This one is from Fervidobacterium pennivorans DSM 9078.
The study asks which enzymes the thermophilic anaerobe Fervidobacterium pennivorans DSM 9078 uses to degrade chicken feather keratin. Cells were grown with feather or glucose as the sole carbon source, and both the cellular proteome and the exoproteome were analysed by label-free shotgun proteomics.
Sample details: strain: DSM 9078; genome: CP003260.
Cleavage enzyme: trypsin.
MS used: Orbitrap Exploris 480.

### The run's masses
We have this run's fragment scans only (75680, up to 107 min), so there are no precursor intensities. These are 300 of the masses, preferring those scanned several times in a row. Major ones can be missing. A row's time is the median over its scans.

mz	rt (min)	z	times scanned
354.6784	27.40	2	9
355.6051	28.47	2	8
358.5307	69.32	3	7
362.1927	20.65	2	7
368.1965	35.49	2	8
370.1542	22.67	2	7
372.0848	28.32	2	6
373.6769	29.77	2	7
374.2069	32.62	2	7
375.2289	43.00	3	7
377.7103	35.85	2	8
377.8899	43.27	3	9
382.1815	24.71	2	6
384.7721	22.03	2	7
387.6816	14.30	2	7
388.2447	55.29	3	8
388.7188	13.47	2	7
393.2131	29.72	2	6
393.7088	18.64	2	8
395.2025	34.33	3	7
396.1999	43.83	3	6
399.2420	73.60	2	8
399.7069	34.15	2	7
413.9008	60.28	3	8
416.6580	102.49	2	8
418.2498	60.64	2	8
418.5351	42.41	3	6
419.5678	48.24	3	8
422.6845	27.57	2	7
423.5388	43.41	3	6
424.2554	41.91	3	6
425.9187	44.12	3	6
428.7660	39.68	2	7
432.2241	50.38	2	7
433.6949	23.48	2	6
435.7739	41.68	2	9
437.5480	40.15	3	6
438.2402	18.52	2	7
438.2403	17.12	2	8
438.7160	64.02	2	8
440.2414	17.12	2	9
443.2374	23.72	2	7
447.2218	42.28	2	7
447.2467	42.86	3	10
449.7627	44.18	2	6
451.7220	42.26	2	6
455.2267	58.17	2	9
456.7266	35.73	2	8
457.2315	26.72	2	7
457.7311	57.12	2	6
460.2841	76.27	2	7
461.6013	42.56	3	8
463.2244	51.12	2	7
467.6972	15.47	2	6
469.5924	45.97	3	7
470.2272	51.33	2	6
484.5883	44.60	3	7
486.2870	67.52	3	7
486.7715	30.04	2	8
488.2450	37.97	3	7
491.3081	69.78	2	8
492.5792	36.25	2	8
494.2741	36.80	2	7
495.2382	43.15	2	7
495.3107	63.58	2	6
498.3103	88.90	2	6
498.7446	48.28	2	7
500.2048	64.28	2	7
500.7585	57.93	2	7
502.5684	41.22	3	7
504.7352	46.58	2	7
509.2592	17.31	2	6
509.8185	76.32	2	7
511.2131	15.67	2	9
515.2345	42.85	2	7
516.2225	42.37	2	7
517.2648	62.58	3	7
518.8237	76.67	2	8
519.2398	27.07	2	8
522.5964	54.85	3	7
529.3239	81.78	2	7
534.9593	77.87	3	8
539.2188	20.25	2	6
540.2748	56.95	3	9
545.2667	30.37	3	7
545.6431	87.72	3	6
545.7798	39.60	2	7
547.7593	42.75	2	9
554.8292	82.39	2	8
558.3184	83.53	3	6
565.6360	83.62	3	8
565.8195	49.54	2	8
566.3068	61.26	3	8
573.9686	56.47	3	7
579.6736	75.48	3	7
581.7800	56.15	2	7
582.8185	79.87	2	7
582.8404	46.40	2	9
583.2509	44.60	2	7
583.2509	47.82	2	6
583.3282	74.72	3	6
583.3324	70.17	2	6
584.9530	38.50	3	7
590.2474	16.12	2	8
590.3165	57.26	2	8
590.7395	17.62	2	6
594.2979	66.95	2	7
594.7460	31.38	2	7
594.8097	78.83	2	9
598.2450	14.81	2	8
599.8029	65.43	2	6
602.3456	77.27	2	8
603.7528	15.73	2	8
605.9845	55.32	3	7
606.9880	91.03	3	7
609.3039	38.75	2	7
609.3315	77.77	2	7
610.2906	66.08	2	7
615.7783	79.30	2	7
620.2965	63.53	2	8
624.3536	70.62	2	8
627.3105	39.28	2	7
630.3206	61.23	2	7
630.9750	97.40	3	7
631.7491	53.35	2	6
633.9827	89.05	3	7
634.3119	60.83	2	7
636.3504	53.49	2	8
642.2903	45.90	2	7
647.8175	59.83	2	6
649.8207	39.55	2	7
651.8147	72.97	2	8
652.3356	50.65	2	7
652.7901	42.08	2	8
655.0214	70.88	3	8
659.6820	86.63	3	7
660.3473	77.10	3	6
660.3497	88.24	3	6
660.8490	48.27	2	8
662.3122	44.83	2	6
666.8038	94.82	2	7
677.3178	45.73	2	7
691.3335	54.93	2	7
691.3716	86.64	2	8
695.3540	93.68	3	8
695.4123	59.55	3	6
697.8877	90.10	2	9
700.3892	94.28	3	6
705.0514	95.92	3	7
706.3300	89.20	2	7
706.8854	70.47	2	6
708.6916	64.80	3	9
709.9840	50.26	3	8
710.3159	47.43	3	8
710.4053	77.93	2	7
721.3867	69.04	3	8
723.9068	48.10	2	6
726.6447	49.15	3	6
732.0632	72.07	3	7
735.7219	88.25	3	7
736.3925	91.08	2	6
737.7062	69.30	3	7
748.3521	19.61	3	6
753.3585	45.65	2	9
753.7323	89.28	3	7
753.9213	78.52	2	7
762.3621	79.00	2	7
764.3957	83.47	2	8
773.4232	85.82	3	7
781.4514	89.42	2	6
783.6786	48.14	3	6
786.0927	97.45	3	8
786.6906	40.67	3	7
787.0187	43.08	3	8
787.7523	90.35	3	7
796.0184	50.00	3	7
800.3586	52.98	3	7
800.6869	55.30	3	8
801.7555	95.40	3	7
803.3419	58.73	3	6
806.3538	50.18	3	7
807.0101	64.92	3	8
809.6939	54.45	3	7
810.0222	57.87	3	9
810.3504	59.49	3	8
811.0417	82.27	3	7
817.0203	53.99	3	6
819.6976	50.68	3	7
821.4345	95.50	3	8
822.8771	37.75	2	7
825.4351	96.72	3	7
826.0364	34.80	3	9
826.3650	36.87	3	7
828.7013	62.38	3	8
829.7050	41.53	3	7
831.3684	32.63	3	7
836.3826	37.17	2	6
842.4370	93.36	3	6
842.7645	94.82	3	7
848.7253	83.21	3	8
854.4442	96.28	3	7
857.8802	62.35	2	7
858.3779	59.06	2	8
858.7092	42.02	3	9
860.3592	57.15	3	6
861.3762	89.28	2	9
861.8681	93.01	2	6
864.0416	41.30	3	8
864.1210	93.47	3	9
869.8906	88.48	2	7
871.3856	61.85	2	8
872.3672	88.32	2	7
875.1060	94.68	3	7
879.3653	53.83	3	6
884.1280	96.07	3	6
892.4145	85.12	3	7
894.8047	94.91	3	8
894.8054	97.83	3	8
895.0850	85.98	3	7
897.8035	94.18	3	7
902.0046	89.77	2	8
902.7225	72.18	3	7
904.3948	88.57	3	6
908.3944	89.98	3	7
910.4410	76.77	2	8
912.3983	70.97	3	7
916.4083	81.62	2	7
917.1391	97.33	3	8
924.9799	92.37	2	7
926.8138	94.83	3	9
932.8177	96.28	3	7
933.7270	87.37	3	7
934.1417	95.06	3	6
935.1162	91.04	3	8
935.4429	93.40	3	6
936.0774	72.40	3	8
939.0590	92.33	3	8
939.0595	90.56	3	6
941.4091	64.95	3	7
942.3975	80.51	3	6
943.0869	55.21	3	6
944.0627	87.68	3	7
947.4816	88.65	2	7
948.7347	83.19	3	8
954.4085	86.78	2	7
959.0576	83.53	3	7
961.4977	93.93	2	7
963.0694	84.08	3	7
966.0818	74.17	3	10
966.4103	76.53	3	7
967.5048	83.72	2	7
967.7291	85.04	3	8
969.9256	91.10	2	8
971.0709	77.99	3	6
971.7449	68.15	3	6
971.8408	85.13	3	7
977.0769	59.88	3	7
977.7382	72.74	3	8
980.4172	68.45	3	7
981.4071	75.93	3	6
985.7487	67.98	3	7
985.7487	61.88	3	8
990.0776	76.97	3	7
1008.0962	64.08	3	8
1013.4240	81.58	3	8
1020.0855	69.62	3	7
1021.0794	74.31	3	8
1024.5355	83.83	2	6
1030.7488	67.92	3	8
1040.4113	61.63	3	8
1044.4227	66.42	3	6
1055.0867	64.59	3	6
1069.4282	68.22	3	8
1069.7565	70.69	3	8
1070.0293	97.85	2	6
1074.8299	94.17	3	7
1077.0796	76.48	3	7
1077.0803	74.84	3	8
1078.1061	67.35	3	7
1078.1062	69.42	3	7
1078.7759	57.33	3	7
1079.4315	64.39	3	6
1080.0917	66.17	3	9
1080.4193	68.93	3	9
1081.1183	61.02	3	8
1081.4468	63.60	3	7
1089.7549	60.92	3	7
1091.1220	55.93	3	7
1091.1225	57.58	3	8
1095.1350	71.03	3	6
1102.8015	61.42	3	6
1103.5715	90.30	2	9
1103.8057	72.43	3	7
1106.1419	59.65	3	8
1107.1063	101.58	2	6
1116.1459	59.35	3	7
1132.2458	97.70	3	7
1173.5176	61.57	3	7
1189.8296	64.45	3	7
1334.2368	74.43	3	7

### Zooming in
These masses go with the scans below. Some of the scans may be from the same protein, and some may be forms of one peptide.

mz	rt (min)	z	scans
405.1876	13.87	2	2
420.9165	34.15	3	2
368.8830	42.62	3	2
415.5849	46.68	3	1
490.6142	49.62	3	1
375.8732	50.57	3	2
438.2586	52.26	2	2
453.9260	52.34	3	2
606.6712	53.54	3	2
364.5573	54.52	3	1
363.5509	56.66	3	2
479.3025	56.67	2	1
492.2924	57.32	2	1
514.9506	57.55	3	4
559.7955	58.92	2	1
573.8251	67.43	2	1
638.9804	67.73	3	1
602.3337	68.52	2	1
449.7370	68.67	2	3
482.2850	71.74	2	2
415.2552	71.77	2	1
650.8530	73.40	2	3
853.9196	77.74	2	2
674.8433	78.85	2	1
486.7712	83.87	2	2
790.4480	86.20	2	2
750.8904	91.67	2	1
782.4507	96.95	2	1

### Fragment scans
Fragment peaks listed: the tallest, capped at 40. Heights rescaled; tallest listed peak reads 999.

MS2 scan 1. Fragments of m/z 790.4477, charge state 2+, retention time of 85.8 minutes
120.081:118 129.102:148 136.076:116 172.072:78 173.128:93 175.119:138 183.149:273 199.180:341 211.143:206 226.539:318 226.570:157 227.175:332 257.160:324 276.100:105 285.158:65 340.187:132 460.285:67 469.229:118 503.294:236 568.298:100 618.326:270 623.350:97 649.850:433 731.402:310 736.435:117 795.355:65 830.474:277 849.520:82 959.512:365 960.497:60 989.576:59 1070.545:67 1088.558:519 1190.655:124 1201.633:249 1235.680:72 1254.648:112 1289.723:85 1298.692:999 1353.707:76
Ranking: {"LIVSNGM(ox)ILYALTR": 0.99}
Fragment assignments: {"136.076": "Imm-Y", "175.119": "y1+", "199.180": "a2+", "227.175": "b2+", "460.285": "y4+", "623.350": "y5+", "736.435": "y6+", "849.520": "y7+", "989.576": "y9-CH4SO+", "1190.655": "y11-CH4SO+", "1254.648": "y11+", "1289.723": "y12-CH4SO+", "1353.707": "y12+"}

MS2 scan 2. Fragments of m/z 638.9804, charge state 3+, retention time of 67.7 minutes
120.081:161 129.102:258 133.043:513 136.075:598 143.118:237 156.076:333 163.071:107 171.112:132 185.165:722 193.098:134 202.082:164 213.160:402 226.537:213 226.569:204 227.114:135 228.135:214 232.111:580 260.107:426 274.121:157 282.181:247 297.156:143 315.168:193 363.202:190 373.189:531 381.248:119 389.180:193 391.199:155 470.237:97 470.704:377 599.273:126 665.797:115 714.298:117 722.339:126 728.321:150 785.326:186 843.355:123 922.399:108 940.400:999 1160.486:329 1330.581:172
Ranking: {"VLC(cam)VIGIGYPDEEKDAH": 0.99}
Fragment assignments: {"133.043": "Imm-C(cam)", "136.075": "Imm-Y", "143.118": "int(IG-CO)", "156.076": "y1+", "171.112": "int(IG)", "185.165": "a2+", "213.160": "b2+", "227.114": "y2+", "228.135": "int(GIG)", "232.111": "int(C(cam)V-CO)", "260.107": "int(C(cam)V)", "274.121": "int(LC(cam))", "315.168": "int(KDA)", "373.189": "b3+", "391.199": "int(GIGY)", "470.237": "y4+", "470.704": "y8++", "599.273": "y5+", "665.797": "y12++", "714.298": "int(PDEEKD)", "722.339": "y13++", "728.321": "y6+", "843.355": "y7+", "922.399": "y8-H2O+", "940.400": "y8+", "1160.486": "y10+", "1330.581": "y12+"}

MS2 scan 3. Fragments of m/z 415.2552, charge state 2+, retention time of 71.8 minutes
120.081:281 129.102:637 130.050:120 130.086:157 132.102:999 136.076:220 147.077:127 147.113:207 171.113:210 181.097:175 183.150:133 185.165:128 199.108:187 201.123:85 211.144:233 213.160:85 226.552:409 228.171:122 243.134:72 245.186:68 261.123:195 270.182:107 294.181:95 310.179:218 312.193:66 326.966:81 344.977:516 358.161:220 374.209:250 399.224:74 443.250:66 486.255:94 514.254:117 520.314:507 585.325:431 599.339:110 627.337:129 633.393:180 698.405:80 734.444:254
Ranking: {"ELKDVIL": 0.90}
Fragment assignments: {"132.102": "y1+", "243.134": "b2+", "245.186": "y2+", "486.255": "b4+", "585.325": "b5+", "698.405": "b6+"}

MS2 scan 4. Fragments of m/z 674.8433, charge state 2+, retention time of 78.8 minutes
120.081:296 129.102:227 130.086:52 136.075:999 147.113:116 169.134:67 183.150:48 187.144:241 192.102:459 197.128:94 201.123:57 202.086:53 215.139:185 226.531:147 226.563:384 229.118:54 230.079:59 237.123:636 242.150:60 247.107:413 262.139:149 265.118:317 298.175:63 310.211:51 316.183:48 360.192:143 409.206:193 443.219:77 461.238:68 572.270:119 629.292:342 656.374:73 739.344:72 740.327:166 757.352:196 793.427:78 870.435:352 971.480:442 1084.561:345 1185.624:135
Ranking: {"YTLTLQGYFDK": 0.99}
Fragment assignments: {"120.081": "Imm-F", "129.102": "y1-H2O+", "130.086": "y1-NH3+", "136.075": "Imm-Y", "147.113": "y1+", "187.144": "int(TL-CO)", "197.128": "int(TL-H2O)", "215.139": "int(TL)", "237.123": "a2+", "242.150": "int(LQ)", "247.107": "b2-H2O+", "262.139": "y2+", "265.118": "b2+", "360.192": "b3-H2O+", "409.206": "y3+", "461.238": "b4-H2O+", "572.270": "y4+", "629.292": "y5+", "739.344": "y6-H2O+", "740.327": "y6-NH3+", "757.352": "y6+", "870.435": "y7+", "971.480": "y8+", "1084.561": "y9+", "1185.624": "y10+"}

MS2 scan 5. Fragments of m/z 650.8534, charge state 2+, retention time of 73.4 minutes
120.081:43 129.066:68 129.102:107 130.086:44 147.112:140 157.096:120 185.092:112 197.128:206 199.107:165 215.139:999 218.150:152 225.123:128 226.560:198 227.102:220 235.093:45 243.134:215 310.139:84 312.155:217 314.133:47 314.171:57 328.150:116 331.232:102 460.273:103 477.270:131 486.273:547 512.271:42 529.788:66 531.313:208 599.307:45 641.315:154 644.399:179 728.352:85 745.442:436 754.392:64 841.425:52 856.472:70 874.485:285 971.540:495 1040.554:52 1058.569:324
Ranking: {"EISPETLAEIAK": 0.99}
Fragment assignments: {"129.102": "y1-H2O+", "130.086": "y1-NH3+", "147.112": "y1+", "157.096": "int(SP-CO)", "185.092": "int(SP)", "199.107": "int(PE-CO)", "215.139": "a2+", "218.150": "y2+", "225.123": "b2-H2O+", "227.102": "int(PE)", "243.134": "b2+", "310.139": "int(PET-H2O)", "312.155": "b3-H2O+", "314.133": "int(SPE)", "314.171": "int(LAE)", "328.150": "int(PET)", "331.232": "y3+", "460.273": "y4+", "477.270": "y9-H2O++", "486.273": "y9++", "512.271": "int(PETLA)", "529.788": "y10++", "531.313": "y5+", "641.315": "int(PETLAE)", "644.399": "y6+", "745.442": "y7+", "841.425": "b8+", "856.472": "y8-H2O+", "874.485": "y8+", "971.540": "y9+", "1040.554": "y10-H2O+", "1058.569": "y10+"}

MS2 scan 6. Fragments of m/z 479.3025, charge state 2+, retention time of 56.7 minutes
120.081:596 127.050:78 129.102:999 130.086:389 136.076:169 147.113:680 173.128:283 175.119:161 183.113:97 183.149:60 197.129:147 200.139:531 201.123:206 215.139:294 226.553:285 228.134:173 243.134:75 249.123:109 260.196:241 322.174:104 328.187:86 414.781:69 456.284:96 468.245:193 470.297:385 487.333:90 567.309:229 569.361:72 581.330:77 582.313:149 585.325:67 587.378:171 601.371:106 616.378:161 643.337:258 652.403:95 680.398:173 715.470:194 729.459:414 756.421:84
Relative to scan 3, the neutral mass is about 128.09 Da heavier. Recurring here: scan 3's b2+ and b5+. Shifted by that mass: scan 3's y1+ to 260.196 (y2+ here).
Ranking: {"ELKDVILK": 0.99}
Fragment assignments: {"129.102": "y1-H2O+", "130.086": "y1-NH3+", "147.113": "y1+", "215.139": "a2+", "243.134": "b2+", "260.196": "y2+", "328.187": "int(DVI)", "414.781": "y7++", "456.284": "int(LKDV)", "468.245": "b4-H2O+", "470.297": "prec-H2O++", "567.309": "b5-H2O+", "569.361": "y5-H2O+", "585.325": "b5+", "587.378": "y5+", "680.398": "b6-H2O+", "715.470": "y6+"}

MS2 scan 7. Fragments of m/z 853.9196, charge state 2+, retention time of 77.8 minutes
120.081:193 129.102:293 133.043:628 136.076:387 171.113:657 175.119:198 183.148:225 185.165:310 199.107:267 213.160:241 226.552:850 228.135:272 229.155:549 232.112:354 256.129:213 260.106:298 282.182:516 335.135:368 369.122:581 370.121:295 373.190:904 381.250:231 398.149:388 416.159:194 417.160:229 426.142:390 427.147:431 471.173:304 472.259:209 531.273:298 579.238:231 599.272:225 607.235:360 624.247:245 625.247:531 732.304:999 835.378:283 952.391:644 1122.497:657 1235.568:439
Against scan 2, this peptide measures about 208.09 Da lighter. Recurring here: scan 2's b2+ and b3+. Shifted by that mass: scan 2's y8+ to 732.304 (y6+ here), y10+ to 952.391 (y8+ here), y12+ to 1122.497 (y10+ here).
Ranking: {"VLC(cam)VIGIGYPDEEKD": 0.90}
Fragment assignments: {"133.043": "Imm-C(cam)", "136.076": "Imm-Y", "185.165": "a2+", "213.160": "b2+", "228.135": "int(GIG)", "373.190": "b3+", "471.173": "int(PDEE)", "472.259": "b4+", "732.304": "y6+", "952.391": "y8+", "1122.497": "y10+", "1235.568": "y11+"}

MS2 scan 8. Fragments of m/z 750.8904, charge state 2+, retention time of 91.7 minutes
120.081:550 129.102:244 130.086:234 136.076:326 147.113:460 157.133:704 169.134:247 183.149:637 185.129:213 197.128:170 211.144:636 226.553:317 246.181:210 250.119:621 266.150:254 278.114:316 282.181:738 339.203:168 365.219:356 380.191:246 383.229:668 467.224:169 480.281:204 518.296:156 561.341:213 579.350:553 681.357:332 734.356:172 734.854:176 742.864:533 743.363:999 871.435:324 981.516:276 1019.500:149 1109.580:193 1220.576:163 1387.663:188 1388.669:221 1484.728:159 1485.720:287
Ranking: unidentified

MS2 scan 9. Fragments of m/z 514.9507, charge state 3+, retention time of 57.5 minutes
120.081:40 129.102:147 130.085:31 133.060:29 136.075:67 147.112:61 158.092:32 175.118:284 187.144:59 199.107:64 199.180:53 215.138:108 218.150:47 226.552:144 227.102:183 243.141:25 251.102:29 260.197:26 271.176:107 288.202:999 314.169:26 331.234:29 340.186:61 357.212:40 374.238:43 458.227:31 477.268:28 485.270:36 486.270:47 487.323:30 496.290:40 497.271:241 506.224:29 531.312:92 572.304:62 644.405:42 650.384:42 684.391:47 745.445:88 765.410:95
Compared with scan 5, the neutral mass is about 242.14 Da heavier. The peaks in common include scan 5's y1+, y2+, y3+, y5+, y6+, y7+ and y9++. Shifted by that mass: scan 5's b2+ to 485.270 (b4+ here).
Ranking: {"NKEISPETLAEIAK": 0.99}
Fragment assignments: {"129.102": "y1-H2O+", "130.085": "y1-NH3+", "147.112": "y1+", "218.150": "y2+", "243.141": "b2+", "331.234": "y3+", "477.268": "y9-H2O++", "485.270": "b4+", "486.270": "y9++", "531.312": "y5+", "572.304": "b5+", "644.405": "y6+", "745.445": "y7+"}

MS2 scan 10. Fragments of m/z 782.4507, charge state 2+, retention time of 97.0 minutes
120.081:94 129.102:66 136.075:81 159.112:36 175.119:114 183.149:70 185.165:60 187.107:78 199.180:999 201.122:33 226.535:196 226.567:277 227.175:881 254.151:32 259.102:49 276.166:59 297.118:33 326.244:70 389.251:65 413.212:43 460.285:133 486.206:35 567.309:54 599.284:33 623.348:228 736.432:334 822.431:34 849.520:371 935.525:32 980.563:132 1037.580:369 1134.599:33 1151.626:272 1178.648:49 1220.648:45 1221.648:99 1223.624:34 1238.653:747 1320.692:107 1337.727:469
Relative to scan 1, this peptide measures about 15.99 Da lighter. The peaks in common include scan 1's b2+, y1+, y4+, y5+, y6+ and y7+. Shifted by that mass: scan 1's y11+ to 1238.653, y12+ to 1337.727.
Ranking: {"LIVSNGMILYALTR": 0.99}
Fragment assignments: {"136.075": "Imm-Y", "159.112": "int(VS-CO)", "175.119": "y1+", "187.107": "int(VS)", "199.180": "a2+", "227.175": "b2+", "259.102": "int(SNG)", "276.166": "y2+", "326.244": "b3+", "389.251": "y3+", "460.285": "y4+", "567.309": "b6-NH3+", "623.348": "y5+", "736.432": "y6+", "849.520": "y7+", "980.563": "y8+", "1037.580": "y9+", "1134.599": "y10-NH3+", "1151.626": "y10+", "1220.648": "y11-H2O+", "1238.653": "y11+", "1320.692": "y12-NH3+", "1337.727": "y12+"}

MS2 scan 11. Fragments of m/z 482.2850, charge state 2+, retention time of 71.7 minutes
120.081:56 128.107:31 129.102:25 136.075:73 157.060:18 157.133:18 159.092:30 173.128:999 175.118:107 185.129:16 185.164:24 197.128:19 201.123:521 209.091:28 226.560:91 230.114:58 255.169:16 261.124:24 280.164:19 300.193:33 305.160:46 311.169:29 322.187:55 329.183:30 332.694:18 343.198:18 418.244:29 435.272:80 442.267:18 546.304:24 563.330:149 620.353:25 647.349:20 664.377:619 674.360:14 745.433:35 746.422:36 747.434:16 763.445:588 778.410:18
Ranking: {"SLVTQIFR": 0.99}
Fragment assignments: {"120.081": "Imm-F", "173.128": "a2+", "175.118": "y1+", "201.123": "b2+", "230.114": "int(TQ)", "300.193": "b3+", "305.160": "y2-NH3+", "311.169": "int(VTQ-H2O)", "322.187": "y2+", "329.183": "int(VTQ)", "332.694": "y5++", "343.198": "int(TQI)", "418.244": "y3-NH3+", "435.272": "y3+", "442.267": "int(LVTQ)", "546.304": "y4-NH3+", "563.330": "y4+", "647.349": "y5-NH3+", "664.377": "y5+", "745.433": "y6-H2O+", "746.422": "y6-NH3+", "763.445": "y6+"}

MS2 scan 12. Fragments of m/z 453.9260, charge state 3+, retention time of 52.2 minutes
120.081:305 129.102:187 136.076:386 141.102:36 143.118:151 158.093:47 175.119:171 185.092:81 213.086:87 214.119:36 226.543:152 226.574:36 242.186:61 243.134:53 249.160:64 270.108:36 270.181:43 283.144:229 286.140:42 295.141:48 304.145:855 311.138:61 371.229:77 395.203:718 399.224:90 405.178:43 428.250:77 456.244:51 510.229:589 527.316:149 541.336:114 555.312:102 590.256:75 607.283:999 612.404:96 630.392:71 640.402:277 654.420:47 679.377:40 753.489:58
Ranking: {"IKEIVGIPDGYR": 0.50, "IKELVGIPDGYR": 0.50}
I/L variants: identical fragment masses.
Fragment assignments under the best match: {"136.076": "Imm-Y", "158.093": "y1-NH3+", "175.119": "y1+", "185.092": "int(PD-CO)", "213.086": "int(PD)", "242.186": "b2+", "243.134": "int(EI)", "270.108": "int(PDG)", "270.181": "int(IVG)", "295.141": "y5-H2O++", "304.145": "y5++", "371.229": "b3+", "395.203": "y3+", "399.224": "int(EIVG)", "510.229": "y4+", "590.256": "y5-NH3+", "607.283": "y5+", "612.404": "a6+", "640.402": "b6+", "753.489": "b7+"}

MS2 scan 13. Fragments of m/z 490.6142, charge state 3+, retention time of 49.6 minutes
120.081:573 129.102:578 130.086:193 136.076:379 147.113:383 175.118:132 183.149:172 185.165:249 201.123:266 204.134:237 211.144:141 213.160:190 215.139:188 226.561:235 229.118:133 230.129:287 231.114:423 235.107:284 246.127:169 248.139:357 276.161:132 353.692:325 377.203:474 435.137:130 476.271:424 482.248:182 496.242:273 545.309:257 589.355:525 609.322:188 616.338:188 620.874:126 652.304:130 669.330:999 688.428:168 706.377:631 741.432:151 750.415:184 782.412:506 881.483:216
Ranking: {"NSRPVDLVIVTEK": 0.99}
Fragment assignments: {"129.102": "y1-H2O+", "130.086": "y1-NH3+", "147.113": "y1+", "230.129": "y4-NH3++", "377.203": "y3+", "476.271": "y4+", "589.355": "y5+", "652.304": "b6-NH3+", "669.330": "b6+", "688.428": "y6+", "782.412": "b7+", "881.483": "b8+"}

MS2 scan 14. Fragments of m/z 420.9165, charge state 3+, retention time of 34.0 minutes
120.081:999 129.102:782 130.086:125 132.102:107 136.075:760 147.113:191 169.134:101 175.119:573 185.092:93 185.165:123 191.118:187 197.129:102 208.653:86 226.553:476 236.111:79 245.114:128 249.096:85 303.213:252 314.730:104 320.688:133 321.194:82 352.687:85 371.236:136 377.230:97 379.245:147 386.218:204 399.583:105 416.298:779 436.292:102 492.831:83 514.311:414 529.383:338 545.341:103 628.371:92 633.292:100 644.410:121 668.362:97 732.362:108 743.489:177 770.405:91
Ranking: {"M(ox)ELKDVILKR": 0.99}
Fragment assignments: {"175.119": "y1+", "208.653": "y3++", "303.213": "y2+", "314.730": "y5++", "399.583": "prec-CH4SO+++", "416.298": "y3+", "436.292": "y7++", "492.831": "y8++", "529.383": "y4+", "633.292": "b5+", "668.362": "b6-CH4SO+", "732.362": "b6+", "743.489": "y6+"}

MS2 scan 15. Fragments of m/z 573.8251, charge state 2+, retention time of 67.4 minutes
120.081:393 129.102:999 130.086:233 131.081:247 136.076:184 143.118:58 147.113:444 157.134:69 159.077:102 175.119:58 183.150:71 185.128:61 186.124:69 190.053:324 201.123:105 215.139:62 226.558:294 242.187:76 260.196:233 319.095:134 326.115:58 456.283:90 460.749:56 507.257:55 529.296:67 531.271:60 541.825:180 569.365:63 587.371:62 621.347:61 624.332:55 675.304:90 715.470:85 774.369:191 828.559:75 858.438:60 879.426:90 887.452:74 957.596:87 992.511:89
Against scan 6, the neutral mass is about 189.05 Da heavier. Shared peaks include scan 6's y1+, y2+, y5+ and y6+. Shifted by that mass: that scan's b5+ to 774.369 (b6+ here).
Ranking: {"(ac)-M(ox)ELKDVILK": 0.99}
Fragment assignments: {"129.102": "y1-H2O+", "130.086": "y1-NH3+", "147.113": "y1+", "190.053": "b1+", "242.187": "y2-H2O+", "260.196": "y2+", "319.095": "b2+", "456.283": "int(LKDV)", "541.825": "prec-CH4SO++", "569.365": "y5-H2O+", "587.371": "y5+", "675.304": "b5+", "715.470": "y6+", "774.369": "b6+", "828.559": "y7+", "887.452": "b7+", "957.596": "y8+"}

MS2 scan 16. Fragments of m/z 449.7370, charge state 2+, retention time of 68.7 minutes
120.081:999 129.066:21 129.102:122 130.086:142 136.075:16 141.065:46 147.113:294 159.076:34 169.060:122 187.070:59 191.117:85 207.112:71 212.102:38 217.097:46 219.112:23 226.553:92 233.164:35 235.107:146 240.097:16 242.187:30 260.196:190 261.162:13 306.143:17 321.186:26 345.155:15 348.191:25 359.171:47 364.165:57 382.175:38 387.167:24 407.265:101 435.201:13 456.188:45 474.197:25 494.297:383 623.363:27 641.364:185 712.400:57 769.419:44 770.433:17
Ranking: {"EGAFSFLK": 0.99}
Fragment assignments: {"120.081": "Imm-F", "129.066": "int(GA)", "129.102": "y1-H2O+", "130.086": "y1-NH3+", "147.113": "y1+", "159.076": "a2+", "169.060": "b2-H2O+", "187.070": "b2+", "191.117": "int(AF-CO)", "207.112": "int(FS-CO)", "217.097": "int(FS-H2O)", "219.112": "int(AF)", "235.107": "int(FS)", "240.097": "b3-H2O+", "242.187": "y2-H2O+", "260.196": "y2+", "306.143": "int(AFS)", "321.186": "y5++", "348.191": "y6-NH3++", "364.165": "int(FSF-H2O)", "382.175": "int(FSF)", "387.167": "b4-H2O+", "407.265": "y3+", "474.197": "b5-H2O+", "494.297": "y4+", "641.364": "y5+", "712.400": "y6+", "769.419": "y7+"}

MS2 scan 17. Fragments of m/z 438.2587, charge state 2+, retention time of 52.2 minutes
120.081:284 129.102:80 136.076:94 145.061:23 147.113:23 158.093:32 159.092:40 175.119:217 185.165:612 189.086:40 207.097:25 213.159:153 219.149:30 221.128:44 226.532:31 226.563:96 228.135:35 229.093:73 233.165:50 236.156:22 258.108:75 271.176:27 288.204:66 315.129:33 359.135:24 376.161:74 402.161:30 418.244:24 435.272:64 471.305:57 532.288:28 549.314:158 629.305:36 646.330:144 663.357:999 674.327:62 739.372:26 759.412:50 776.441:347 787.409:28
Ranking: {"VLNNFLR": 0.99}
Fragment assignments: {"120.081": "Imm-F", "158.093": "y1-NH3+", "175.119": "y1+", "185.165": "a2+", "213.159": "b2+", "228.135": "int(LN)", "229.093": "int(NN)", "271.176": "y2-NH3+", "288.204": "y2+", "376.161": "int(NNF)", "418.244": "y3-NH3+", "435.272": "y3+", "532.288": "y4-NH3+", "549.314": "y4+", "646.330": "y5-NH3+", "663.357": "y5+", "759.412": "y6-NH3+", "776.441": "y6+"}

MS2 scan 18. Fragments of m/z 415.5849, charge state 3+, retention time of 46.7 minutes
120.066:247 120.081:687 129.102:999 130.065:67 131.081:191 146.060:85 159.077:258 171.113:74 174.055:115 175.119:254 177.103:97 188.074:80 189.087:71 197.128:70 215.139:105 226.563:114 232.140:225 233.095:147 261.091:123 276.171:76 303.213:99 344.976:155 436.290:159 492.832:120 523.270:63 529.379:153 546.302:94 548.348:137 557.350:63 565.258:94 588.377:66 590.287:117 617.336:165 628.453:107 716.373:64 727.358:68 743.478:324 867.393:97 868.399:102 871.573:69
Compared with scan 14, the neutral mass is about 15.99 Da lighter. The peaks in common include scan 14's y1+, y2+, y4+, y6+, y7++ and y8++.
Ranking: {"MELKDVILKR": 0.99}
Fragment assignments: {"175.119": "y1+", "233.095": "a2+", "261.091": "b2+", "303.213": "y2+", "436.290": "y7++", "492.832": "y8++", "529.379": "y4+", "548.348": "y9-H2O++", "557.350": "y9++", "628.453": "y5+", "743.478": "y6+", "871.573": "y7+"}

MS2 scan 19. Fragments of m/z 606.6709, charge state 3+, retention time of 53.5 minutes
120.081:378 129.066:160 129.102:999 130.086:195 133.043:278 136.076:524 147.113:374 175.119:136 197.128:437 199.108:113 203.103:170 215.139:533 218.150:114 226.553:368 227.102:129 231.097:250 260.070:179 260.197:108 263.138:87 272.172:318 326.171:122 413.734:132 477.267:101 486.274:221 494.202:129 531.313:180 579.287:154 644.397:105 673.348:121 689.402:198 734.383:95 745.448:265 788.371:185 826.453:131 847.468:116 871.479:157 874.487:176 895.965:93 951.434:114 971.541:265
Against scan 9, the neutral mass is about 275.16 Da heavier. Shared peaks include scan 9's y1+, y2+, y5+, y6+, y7+ and y9++. Moved by the same mass: scan 9's b5+ to 847.468 (b7+ here).
Ranking: {"FKNKEISPETLAEIAK": 0.90}
Fragment assignments: {"120.081": "Imm-F", "129.102": "y1-H2O+", "130.086": "y1-NH3+", "147.113": "y1+", "218.150": "y2+", "477.267": "y9-H2O++", "486.274": "y9++", "531.313": "y5+", "644.397": "y6+", "745.448": "y7+", "847.468": "b7+", "874.487": "y8+", "971.541": "y9+"}

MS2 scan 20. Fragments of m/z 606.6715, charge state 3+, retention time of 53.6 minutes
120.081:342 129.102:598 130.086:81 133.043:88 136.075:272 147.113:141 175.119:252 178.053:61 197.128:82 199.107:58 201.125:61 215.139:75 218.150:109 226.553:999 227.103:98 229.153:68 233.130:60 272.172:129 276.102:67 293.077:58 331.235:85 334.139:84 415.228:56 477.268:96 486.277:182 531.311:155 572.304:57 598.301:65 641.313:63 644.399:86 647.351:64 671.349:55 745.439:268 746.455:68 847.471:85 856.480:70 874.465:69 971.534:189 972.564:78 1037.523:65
Same precursor as scan 19 and at about the same time. The peaks in common include that scan's b7+, y1+, y2+, y5+, y6+, y7+, y9+ and y9++.
Ranking: {"FKNKEISPETLAEIAK": 0.99}
Fragment assignments: {"120.081": "Imm-F", "129.102": "y1-H2O+", "130.086": "y1-NH3+", "147.113": "y1+", "201.125": "y2-NH3+", "218.150": "y2+", "331.235": "y3+", "415.228": "b7-H2O++", "477.268": "y9-H2O++", "486.277": "y9++", "531.311": "y5+", "641.313": "int(PETLAE)", "644.399": "y6+", "647.351": "b5+", "671.349": "b12-NH3++", "745.439": "y7+", "847.471": "b7+", "856.480": "y8-H2O+", "971.534": "y9+"}

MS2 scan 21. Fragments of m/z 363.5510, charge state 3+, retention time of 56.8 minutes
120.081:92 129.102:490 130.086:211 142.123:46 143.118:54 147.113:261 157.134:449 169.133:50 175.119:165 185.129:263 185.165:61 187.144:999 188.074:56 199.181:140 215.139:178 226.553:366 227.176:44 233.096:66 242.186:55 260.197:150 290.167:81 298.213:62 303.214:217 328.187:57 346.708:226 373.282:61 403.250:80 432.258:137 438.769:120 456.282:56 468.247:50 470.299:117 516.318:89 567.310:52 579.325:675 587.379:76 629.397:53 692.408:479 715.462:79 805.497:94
Against scan 6, the neutral mass is about 131.04 Da heavier. Recurring here: scan 6's y1+, y2+ and y5+.
Ranking: {"MELKDVILK": 0.99}
Fragment assignments: {"129.102": "y1-H2O+", "130.086": "y1-NH3+", "147.113": "y1+", "187.144": "y3++", "233.096": "a2+", "242.186": "y2-H2O+", "260.197": "y2+", "328.187": "int(DVI)", "373.282": "y3+", "456.282": "int(LKDV)", "470.299": "y8-H2O++", "587.379": "y5+"}

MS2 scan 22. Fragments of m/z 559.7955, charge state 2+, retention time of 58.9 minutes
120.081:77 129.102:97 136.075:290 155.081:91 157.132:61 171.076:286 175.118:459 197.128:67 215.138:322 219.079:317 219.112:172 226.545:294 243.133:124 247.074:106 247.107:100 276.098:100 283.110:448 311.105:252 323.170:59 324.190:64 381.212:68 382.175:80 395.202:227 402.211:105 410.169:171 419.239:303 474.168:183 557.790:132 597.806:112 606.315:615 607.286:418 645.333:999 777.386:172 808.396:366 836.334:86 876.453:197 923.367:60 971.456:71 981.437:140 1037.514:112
Ranking: {"EIVGIPDGYR": 0.50, "ELVGIPDGYR": 0.50}
I/L variants: identical fragment masses.
Fragment assignments under the best match: {"136.075": "Imm-Y", "175.118": "y1+", "215.138": "a2+", "243.133": "b2+", "324.190": "b3-H2O+", "381.212": "b4-H2O+", "395.202": "y3+", "607.286": "y5+", "777.386": "y7+", "876.453": "y8+"}
Probable co-eluting peptide: M(ox)YYPEPFR/2 at m/z 559.75, with b2+ 311.105, y3+ 419.239, b3+ 474.168, y5+ 645.333, y6+ 808.396, y7+ 971.456

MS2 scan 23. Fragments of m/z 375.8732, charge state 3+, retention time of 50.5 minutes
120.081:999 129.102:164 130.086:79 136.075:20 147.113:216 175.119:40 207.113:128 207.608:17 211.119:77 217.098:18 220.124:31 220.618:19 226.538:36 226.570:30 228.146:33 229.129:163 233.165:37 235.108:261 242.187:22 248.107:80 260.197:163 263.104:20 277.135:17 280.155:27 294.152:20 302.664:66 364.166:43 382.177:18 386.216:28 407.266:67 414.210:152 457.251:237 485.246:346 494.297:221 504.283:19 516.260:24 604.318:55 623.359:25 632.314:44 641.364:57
Against scan 16, the neutral mass is about 227.14 Da heavier. Shared peaks include that scan's y1+, y2+, y3+, y4+ and y5+. Moved by the same mass: scan 16's b2+ to 414.210 (b4+ here).
Ranking: {"AREGAFSFLK": 0.99}
Fragment assignments: {"120.081": "Imm-F", "129.102": "y1-H2O+", "130.086": "y1-NH3+", "147.113": "y1+", "207.113": "int(FS-CO)", "207.608": "b4++", "211.119": "b2-NH3+", "217.098": "int(FS-H2O)", "228.146": "b2+", "235.108": "int(FS)", "242.187": "y2-H2O+", "260.197": "y2+", "364.166": "int(FSF-H2O)", "382.177": "int(FSF)", "386.216": "a4+", "407.266": "y3+", "414.210": "b4+", "457.251": "a5+", "485.246": "b5+", "494.297": "y4+", "604.318": "a6+", "623.359": "y5-H2O+", "632.314": "b6+", "641.364": "y5+"}

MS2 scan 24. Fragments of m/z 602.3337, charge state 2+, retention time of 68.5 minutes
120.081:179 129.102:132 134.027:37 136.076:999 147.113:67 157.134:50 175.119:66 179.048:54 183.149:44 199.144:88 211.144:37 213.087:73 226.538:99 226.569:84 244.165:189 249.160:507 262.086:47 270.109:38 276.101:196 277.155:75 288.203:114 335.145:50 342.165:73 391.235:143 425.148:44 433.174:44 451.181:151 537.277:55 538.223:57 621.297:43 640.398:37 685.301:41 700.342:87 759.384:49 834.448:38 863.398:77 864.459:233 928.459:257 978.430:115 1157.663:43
Ranking: {"IKEIVGIPDGY": 0.50}
Fragment assignments: {"136.076": "Imm-Y", "270.109": "int(PDG)", "433.174": "y4-H2O+", "451.181": "y4+", "537.277": "y10-NH3++", "621.297": "y6+", "640.398": "b6+"}

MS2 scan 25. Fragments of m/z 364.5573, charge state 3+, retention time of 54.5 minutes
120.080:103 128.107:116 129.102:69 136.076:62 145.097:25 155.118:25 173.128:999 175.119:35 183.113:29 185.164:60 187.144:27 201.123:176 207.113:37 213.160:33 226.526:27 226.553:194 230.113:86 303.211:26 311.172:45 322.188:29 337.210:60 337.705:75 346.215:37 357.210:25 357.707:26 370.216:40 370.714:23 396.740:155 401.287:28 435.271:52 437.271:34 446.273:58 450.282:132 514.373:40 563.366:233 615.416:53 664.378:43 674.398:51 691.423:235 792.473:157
Relative to scan 11, this peptide measures about 128.09 Da heavier. Recurring here: that scan's b2+. Shifted by that mass: scan 11's y1+ to 303.211 (y2+ here), y2+ to 450.282 (y3+ here), y3+ to 563.366 (y4+ here), y4+ to 691.423 (y5+ here), y5+ to 792.473 (y6+ here).
Ranking: {"SLVTQIFRK": 0.99}
Fragment assignments: {"120.080": "Imm-F", "129.102": "y1-H2O+", "173.128": "a2+", "183.113": "b2-H2O+", "185.164": "int(LV-CO)", "201.123": "b2+", "213.160": "int(LV)", "230.113": "int(TQ)", "303.211": "y2+", "337.705": "y5-NH3++", "346.215": "y5++", "396.740": "y6++", "437.271": "y7-H2O++", "446.273": "y7++", "450.282": "y3+", "563.366": "y4+", "674.398": "y5-NH3+", "691.423": "y5+", "792.473": "y6+"}

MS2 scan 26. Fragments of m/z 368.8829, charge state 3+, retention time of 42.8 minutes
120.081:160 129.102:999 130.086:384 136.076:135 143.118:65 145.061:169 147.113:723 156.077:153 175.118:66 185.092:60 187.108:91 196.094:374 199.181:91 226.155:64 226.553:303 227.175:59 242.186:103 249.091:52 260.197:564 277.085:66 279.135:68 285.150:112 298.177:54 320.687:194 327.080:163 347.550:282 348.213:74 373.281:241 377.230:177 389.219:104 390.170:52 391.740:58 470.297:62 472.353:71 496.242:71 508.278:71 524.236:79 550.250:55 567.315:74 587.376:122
Relative to scan 21, the neutral mass is about 16.00 Da heavier. Recurring here: scan 21's y1+, y2+, y3+ and y5+.
Ranking: {"M(ox)ELKDVILK": 0.99}
Fragment assignments: {"129.102": "y1-H2O+", "130.086": "y1-NH3+", "147.113": "y1+", "242.186": "y2-H2O+", "249.091": "a2+", "260.197": "y2+", "277.085": "b2+", "347.550": "prec-CH4SO+++", "373.281": "y3+", "390.170": "b3+", "470.297": "y8-H2O++", "472.353": "y4+", "587.376": "y5+"}

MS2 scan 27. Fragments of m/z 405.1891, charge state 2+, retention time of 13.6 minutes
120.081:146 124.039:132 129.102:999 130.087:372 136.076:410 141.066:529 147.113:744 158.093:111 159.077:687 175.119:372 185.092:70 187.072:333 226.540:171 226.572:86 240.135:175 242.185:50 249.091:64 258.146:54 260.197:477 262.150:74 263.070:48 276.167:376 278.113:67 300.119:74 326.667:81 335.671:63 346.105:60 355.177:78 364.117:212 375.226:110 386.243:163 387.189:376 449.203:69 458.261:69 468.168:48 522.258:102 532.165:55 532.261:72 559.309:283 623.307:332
Ranking: {"GETM(ox)DIK": 0.99}
Fragment assignments: {"129.102": "y1-H2O+", "130.087": "y1-NH3+", "147.113": "y1+", "159.077": "a2+", "187.072": "b2+", "242.185": "y2-H2O+", "260.197": "y2+", "346.105": "int(TM(ox)D-H2O)", "364.117": "int(TM(ox)D)", "375.226": "y3+", "458.261": "y4-CH4SO+", "522.258": "y4+", "559.309": "y5-CH4SO+", "623.307": "y5+"}

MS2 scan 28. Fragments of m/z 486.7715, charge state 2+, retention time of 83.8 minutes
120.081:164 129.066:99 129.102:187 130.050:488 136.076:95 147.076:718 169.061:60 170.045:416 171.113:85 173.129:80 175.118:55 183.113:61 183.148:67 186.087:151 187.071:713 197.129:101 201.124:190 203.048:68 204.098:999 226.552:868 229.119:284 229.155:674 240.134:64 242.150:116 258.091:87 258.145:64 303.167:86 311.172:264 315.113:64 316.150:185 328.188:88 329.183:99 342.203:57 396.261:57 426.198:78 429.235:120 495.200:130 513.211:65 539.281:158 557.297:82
Ranking: {"AGLSIDLVGQ": 0.99}
Fragment assignments: {"129.066": "b2+", "130.050": "y1-NH3+", "147.076": "y1+", "171.113": "int(GL)", "173.129": "int(LS-CO)", "183.113": "int(LS-H2O)", "186.087": "y2-H2O+", "187.071": "y2-NH3+", "201.124": "int(LS)", "204.098": "y2+", "229.119": "int(ID)", "240.134": "int(GLS-H2O)", "242.150": "b3+", "258.145": "int(GLS)", "303.167": "y3+", "311.172": "b4-H2O+", "316.150": "int(SID)", "328.188": "int(DLV)", "329.183": "b4+", "342.203": "int(IDL)", "429.235": "int(LSID)", "539.281": "b6-H2O+", "557.297": "b6+"}

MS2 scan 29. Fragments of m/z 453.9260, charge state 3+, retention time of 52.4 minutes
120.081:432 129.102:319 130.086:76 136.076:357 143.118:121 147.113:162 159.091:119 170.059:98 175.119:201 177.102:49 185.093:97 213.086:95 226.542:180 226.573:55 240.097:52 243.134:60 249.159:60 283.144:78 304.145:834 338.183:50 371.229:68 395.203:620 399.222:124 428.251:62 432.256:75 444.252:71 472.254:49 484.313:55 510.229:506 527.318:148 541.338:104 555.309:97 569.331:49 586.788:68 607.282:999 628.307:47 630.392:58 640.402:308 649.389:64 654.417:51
Ranking: {"IKEIVGIPDGYR": 0.50, "IKELVGIPDGYR": 0.50}
I/L variants: identical fragment masses.
Fragment assignments under the best match: {"136.076": "Imm-Y", "175.119": "y1+", "185.093": "int(PD-CO)", "213.086": "int(PD)", "243.134": "int(EI)", "304.145": "y5++", "338.183": "y2+", "371.229": "b3+", "395.203": "y3+", "399.222": "int(EIVG)", "484.313": "b4+", "510.229": "y4+", "607.282": "y5+", "640.402": "b6+"}

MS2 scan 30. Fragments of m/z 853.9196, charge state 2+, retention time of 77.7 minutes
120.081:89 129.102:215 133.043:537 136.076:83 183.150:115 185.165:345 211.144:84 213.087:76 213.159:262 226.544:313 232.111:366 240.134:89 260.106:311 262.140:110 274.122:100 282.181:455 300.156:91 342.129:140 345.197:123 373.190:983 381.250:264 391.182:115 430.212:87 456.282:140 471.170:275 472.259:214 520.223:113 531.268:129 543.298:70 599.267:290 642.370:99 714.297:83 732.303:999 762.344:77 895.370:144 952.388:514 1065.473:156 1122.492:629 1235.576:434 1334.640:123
The same precursor as scan 7 and at about the same time. The peaks in common include scan 7's b2+, b3+, b4+, y6+, y8+, y10+ and y11+.
Ranking: {"VLC(cam)VIGIGYPDEEKD": 0.99}
Fragment assignments: {"133.043": "Imm-C(cam)", "136.076": "Imm-Y", "185.165": "a2+", "213.087": "int(PD)", "213.159": "b2+", "232.111": "int(C(cam)V-CO)", "260.106": "int(C(cam)V)", "262.140": "y2+", "274.122": "int(LC(cam))", "342.129": "int(PDE)", "345.197": "a3+", "373.190": "b3+", "391.182": "y3+", "430.212": "int(C(cam)VIG)", "471.170": "int(PDEE)", "472.259": "b4+", "520.223": "y4+", "599.267": "int(PDEEK)", "642.370": "b6+", "714.297": "y6-H2O+", "732.303": "y6+", "895.370": "y7+", "952.388": "y8+", "1065.473": "y9+", "1122.492": "y10+", "1235.576": "y11+", "1334.640": "y12+"}

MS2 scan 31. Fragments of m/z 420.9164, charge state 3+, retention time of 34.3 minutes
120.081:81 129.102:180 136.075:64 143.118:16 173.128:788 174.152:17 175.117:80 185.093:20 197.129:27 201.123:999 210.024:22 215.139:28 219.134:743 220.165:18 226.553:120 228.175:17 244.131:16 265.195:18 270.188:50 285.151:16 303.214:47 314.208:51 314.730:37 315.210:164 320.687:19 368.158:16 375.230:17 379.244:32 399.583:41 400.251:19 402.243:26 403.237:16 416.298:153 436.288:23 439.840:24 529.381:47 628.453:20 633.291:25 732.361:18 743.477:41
Same precursor as scan 14 and at about the same time. Shared peaks include that scan's b6+, y1+, y2+, y3+, y4+, y5++, y6+ and y7++.
Ranking: {"M(ox)ELKDVILKR": 0.90}
Fragment assignments: {"175.117": "y1+", "265.195": "y4++", "303.214": "y2+", "314.730": "y5++", "399.583": "prec-CH4SO+++", "416.298": "y3+", "436.288": "y7++", "529.381": "y4+", "628.453": "y5+", "633.291": "b5+", "732.361": "b6+", "743.477": "y6+"}

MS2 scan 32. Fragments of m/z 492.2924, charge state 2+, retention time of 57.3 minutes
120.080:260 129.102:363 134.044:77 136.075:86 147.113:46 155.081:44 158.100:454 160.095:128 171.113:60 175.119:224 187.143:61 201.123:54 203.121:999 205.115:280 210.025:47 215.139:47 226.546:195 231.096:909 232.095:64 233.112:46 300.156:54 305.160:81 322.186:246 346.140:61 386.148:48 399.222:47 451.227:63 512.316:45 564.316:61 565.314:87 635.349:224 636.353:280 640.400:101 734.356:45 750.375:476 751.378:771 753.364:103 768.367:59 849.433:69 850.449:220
Ranking: {"IKEIVGIPD": 0.45}
Fragment assignments: {"134.044": "y1+", "231.096": "y2+", "640.400": "b6+"}

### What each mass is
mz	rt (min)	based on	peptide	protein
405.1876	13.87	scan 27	GETM(ox)DIK	Permease component of ribose/xylose/arabinose/galactoside ABC-type transporters (H9UE07)
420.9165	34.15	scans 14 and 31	M(ox)ELKDVILKR	Nitroreductase (H9UB74)
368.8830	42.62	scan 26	M(ox)ELKDVILK	Nitroreductase (H9UB74)
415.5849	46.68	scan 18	MELKDVILKR	Nitroreductase (H9UB74)
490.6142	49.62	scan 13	NSRPVDLVIVTEK	Nitroreductase (H9UB74)
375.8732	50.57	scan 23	AREGAFSFLK	Nitroreductase (H9UB74)
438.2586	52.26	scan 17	VLNNFLR	Permease component of ribose/xylose/arabinose/galactoside ABC-type transporters (H9UE07)
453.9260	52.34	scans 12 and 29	IKEIVGIPDGYR (I or L uncertain)	Nitroreductase (H9UB74)
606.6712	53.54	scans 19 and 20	FKNKEISPETLAEIAK	Nitroreductase (H9UB74)
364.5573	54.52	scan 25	SLVTQIFRK	Permease component of ribose/xylose/arabinose/galactoside ABC-type transporters (H9UE07)
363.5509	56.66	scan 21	MELKDVILK	Nitroreductase (H9UB74)
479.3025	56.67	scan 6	ELKDVILK	Nitroreductase (H9UB74)
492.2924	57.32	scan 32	IKEIVGIPD (only a guess)	Nitroreductase (H9UB74), if the peptide is right
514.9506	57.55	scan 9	NKEISPETLAEIAK	Nitroreductase (H9UB74)
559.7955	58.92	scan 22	EIVGIPDGYR (I or L uncertain)	Nitroreductase (H9UB74)
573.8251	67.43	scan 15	(ac)-M(ox)ELKDVILK	Nitroreductase (H9UB74)
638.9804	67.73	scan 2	VLC(cam)VIGIGYPDEEKDAH	Nitroreductase (H9UB74)
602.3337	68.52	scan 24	IKEIVGIPDGY (uncertain)	Nitroreductase (H9UB74), if the peptide is right
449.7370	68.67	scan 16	EGAFSFLK	Nitroreductase (H9UB74)
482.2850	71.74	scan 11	SLVTQIFR	Permease component of ribose/xylose/arabinose/galactoside ABC-type transporters (H9UE07)
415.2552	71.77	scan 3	ELKDVIL	Nitroreductase (H9UB74)
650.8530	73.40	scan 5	EISPETLAEIAK	Nitroreductase (H9UB74)
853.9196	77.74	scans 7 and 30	VLC(cam)VIGIGYPDEEKD	Nitroreductase (H9UB74)
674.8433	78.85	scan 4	YTLTLQGYFDK	Permease component of ribose/xylose/arabinose/galactoside ABC-type transporters (H9UE07)
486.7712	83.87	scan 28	AGLSIDLVGQ	Permease component of ribose/xylose/arabinose/galactoside ABC-type transporters (H9UE07)
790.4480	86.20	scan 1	LIVSNGM(ox)ILYALTR	Permease component of ribose/xylose/arabinose/galactoside ABC-type transporters (H9UE07)
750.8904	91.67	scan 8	no label	-
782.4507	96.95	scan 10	LIVSNGMILYALTR	Permease component of ribose/xylose/arabinose/galactoside ABC-type transporters (H9UE07)

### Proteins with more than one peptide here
- Scans 1, 4, 10, 11, 17, 25, 27 and 28: 7 peptides of Permease component of ribose/xylose/arabinose/galactoside ABC-type transporters (Ferpe_1692, H9UE07). These scans cover residues 2-17, 172-189, 221-230 and 335-348 of its 354 residues.
- Scans 2, 3, 5, 6, 7, 9, 12, 13, 14, 15, 16, 18, 19, 20, 21, 22, 23, 26, 29, 30 and 31: 14 peptides of Nitroreductase (Ferpe_0638, H9UB74). These scans cover residues 1-10, 16-31, 41-53, 62-71 and 129-157 of its 172 residues. Scans 24 and 32 may belong here too.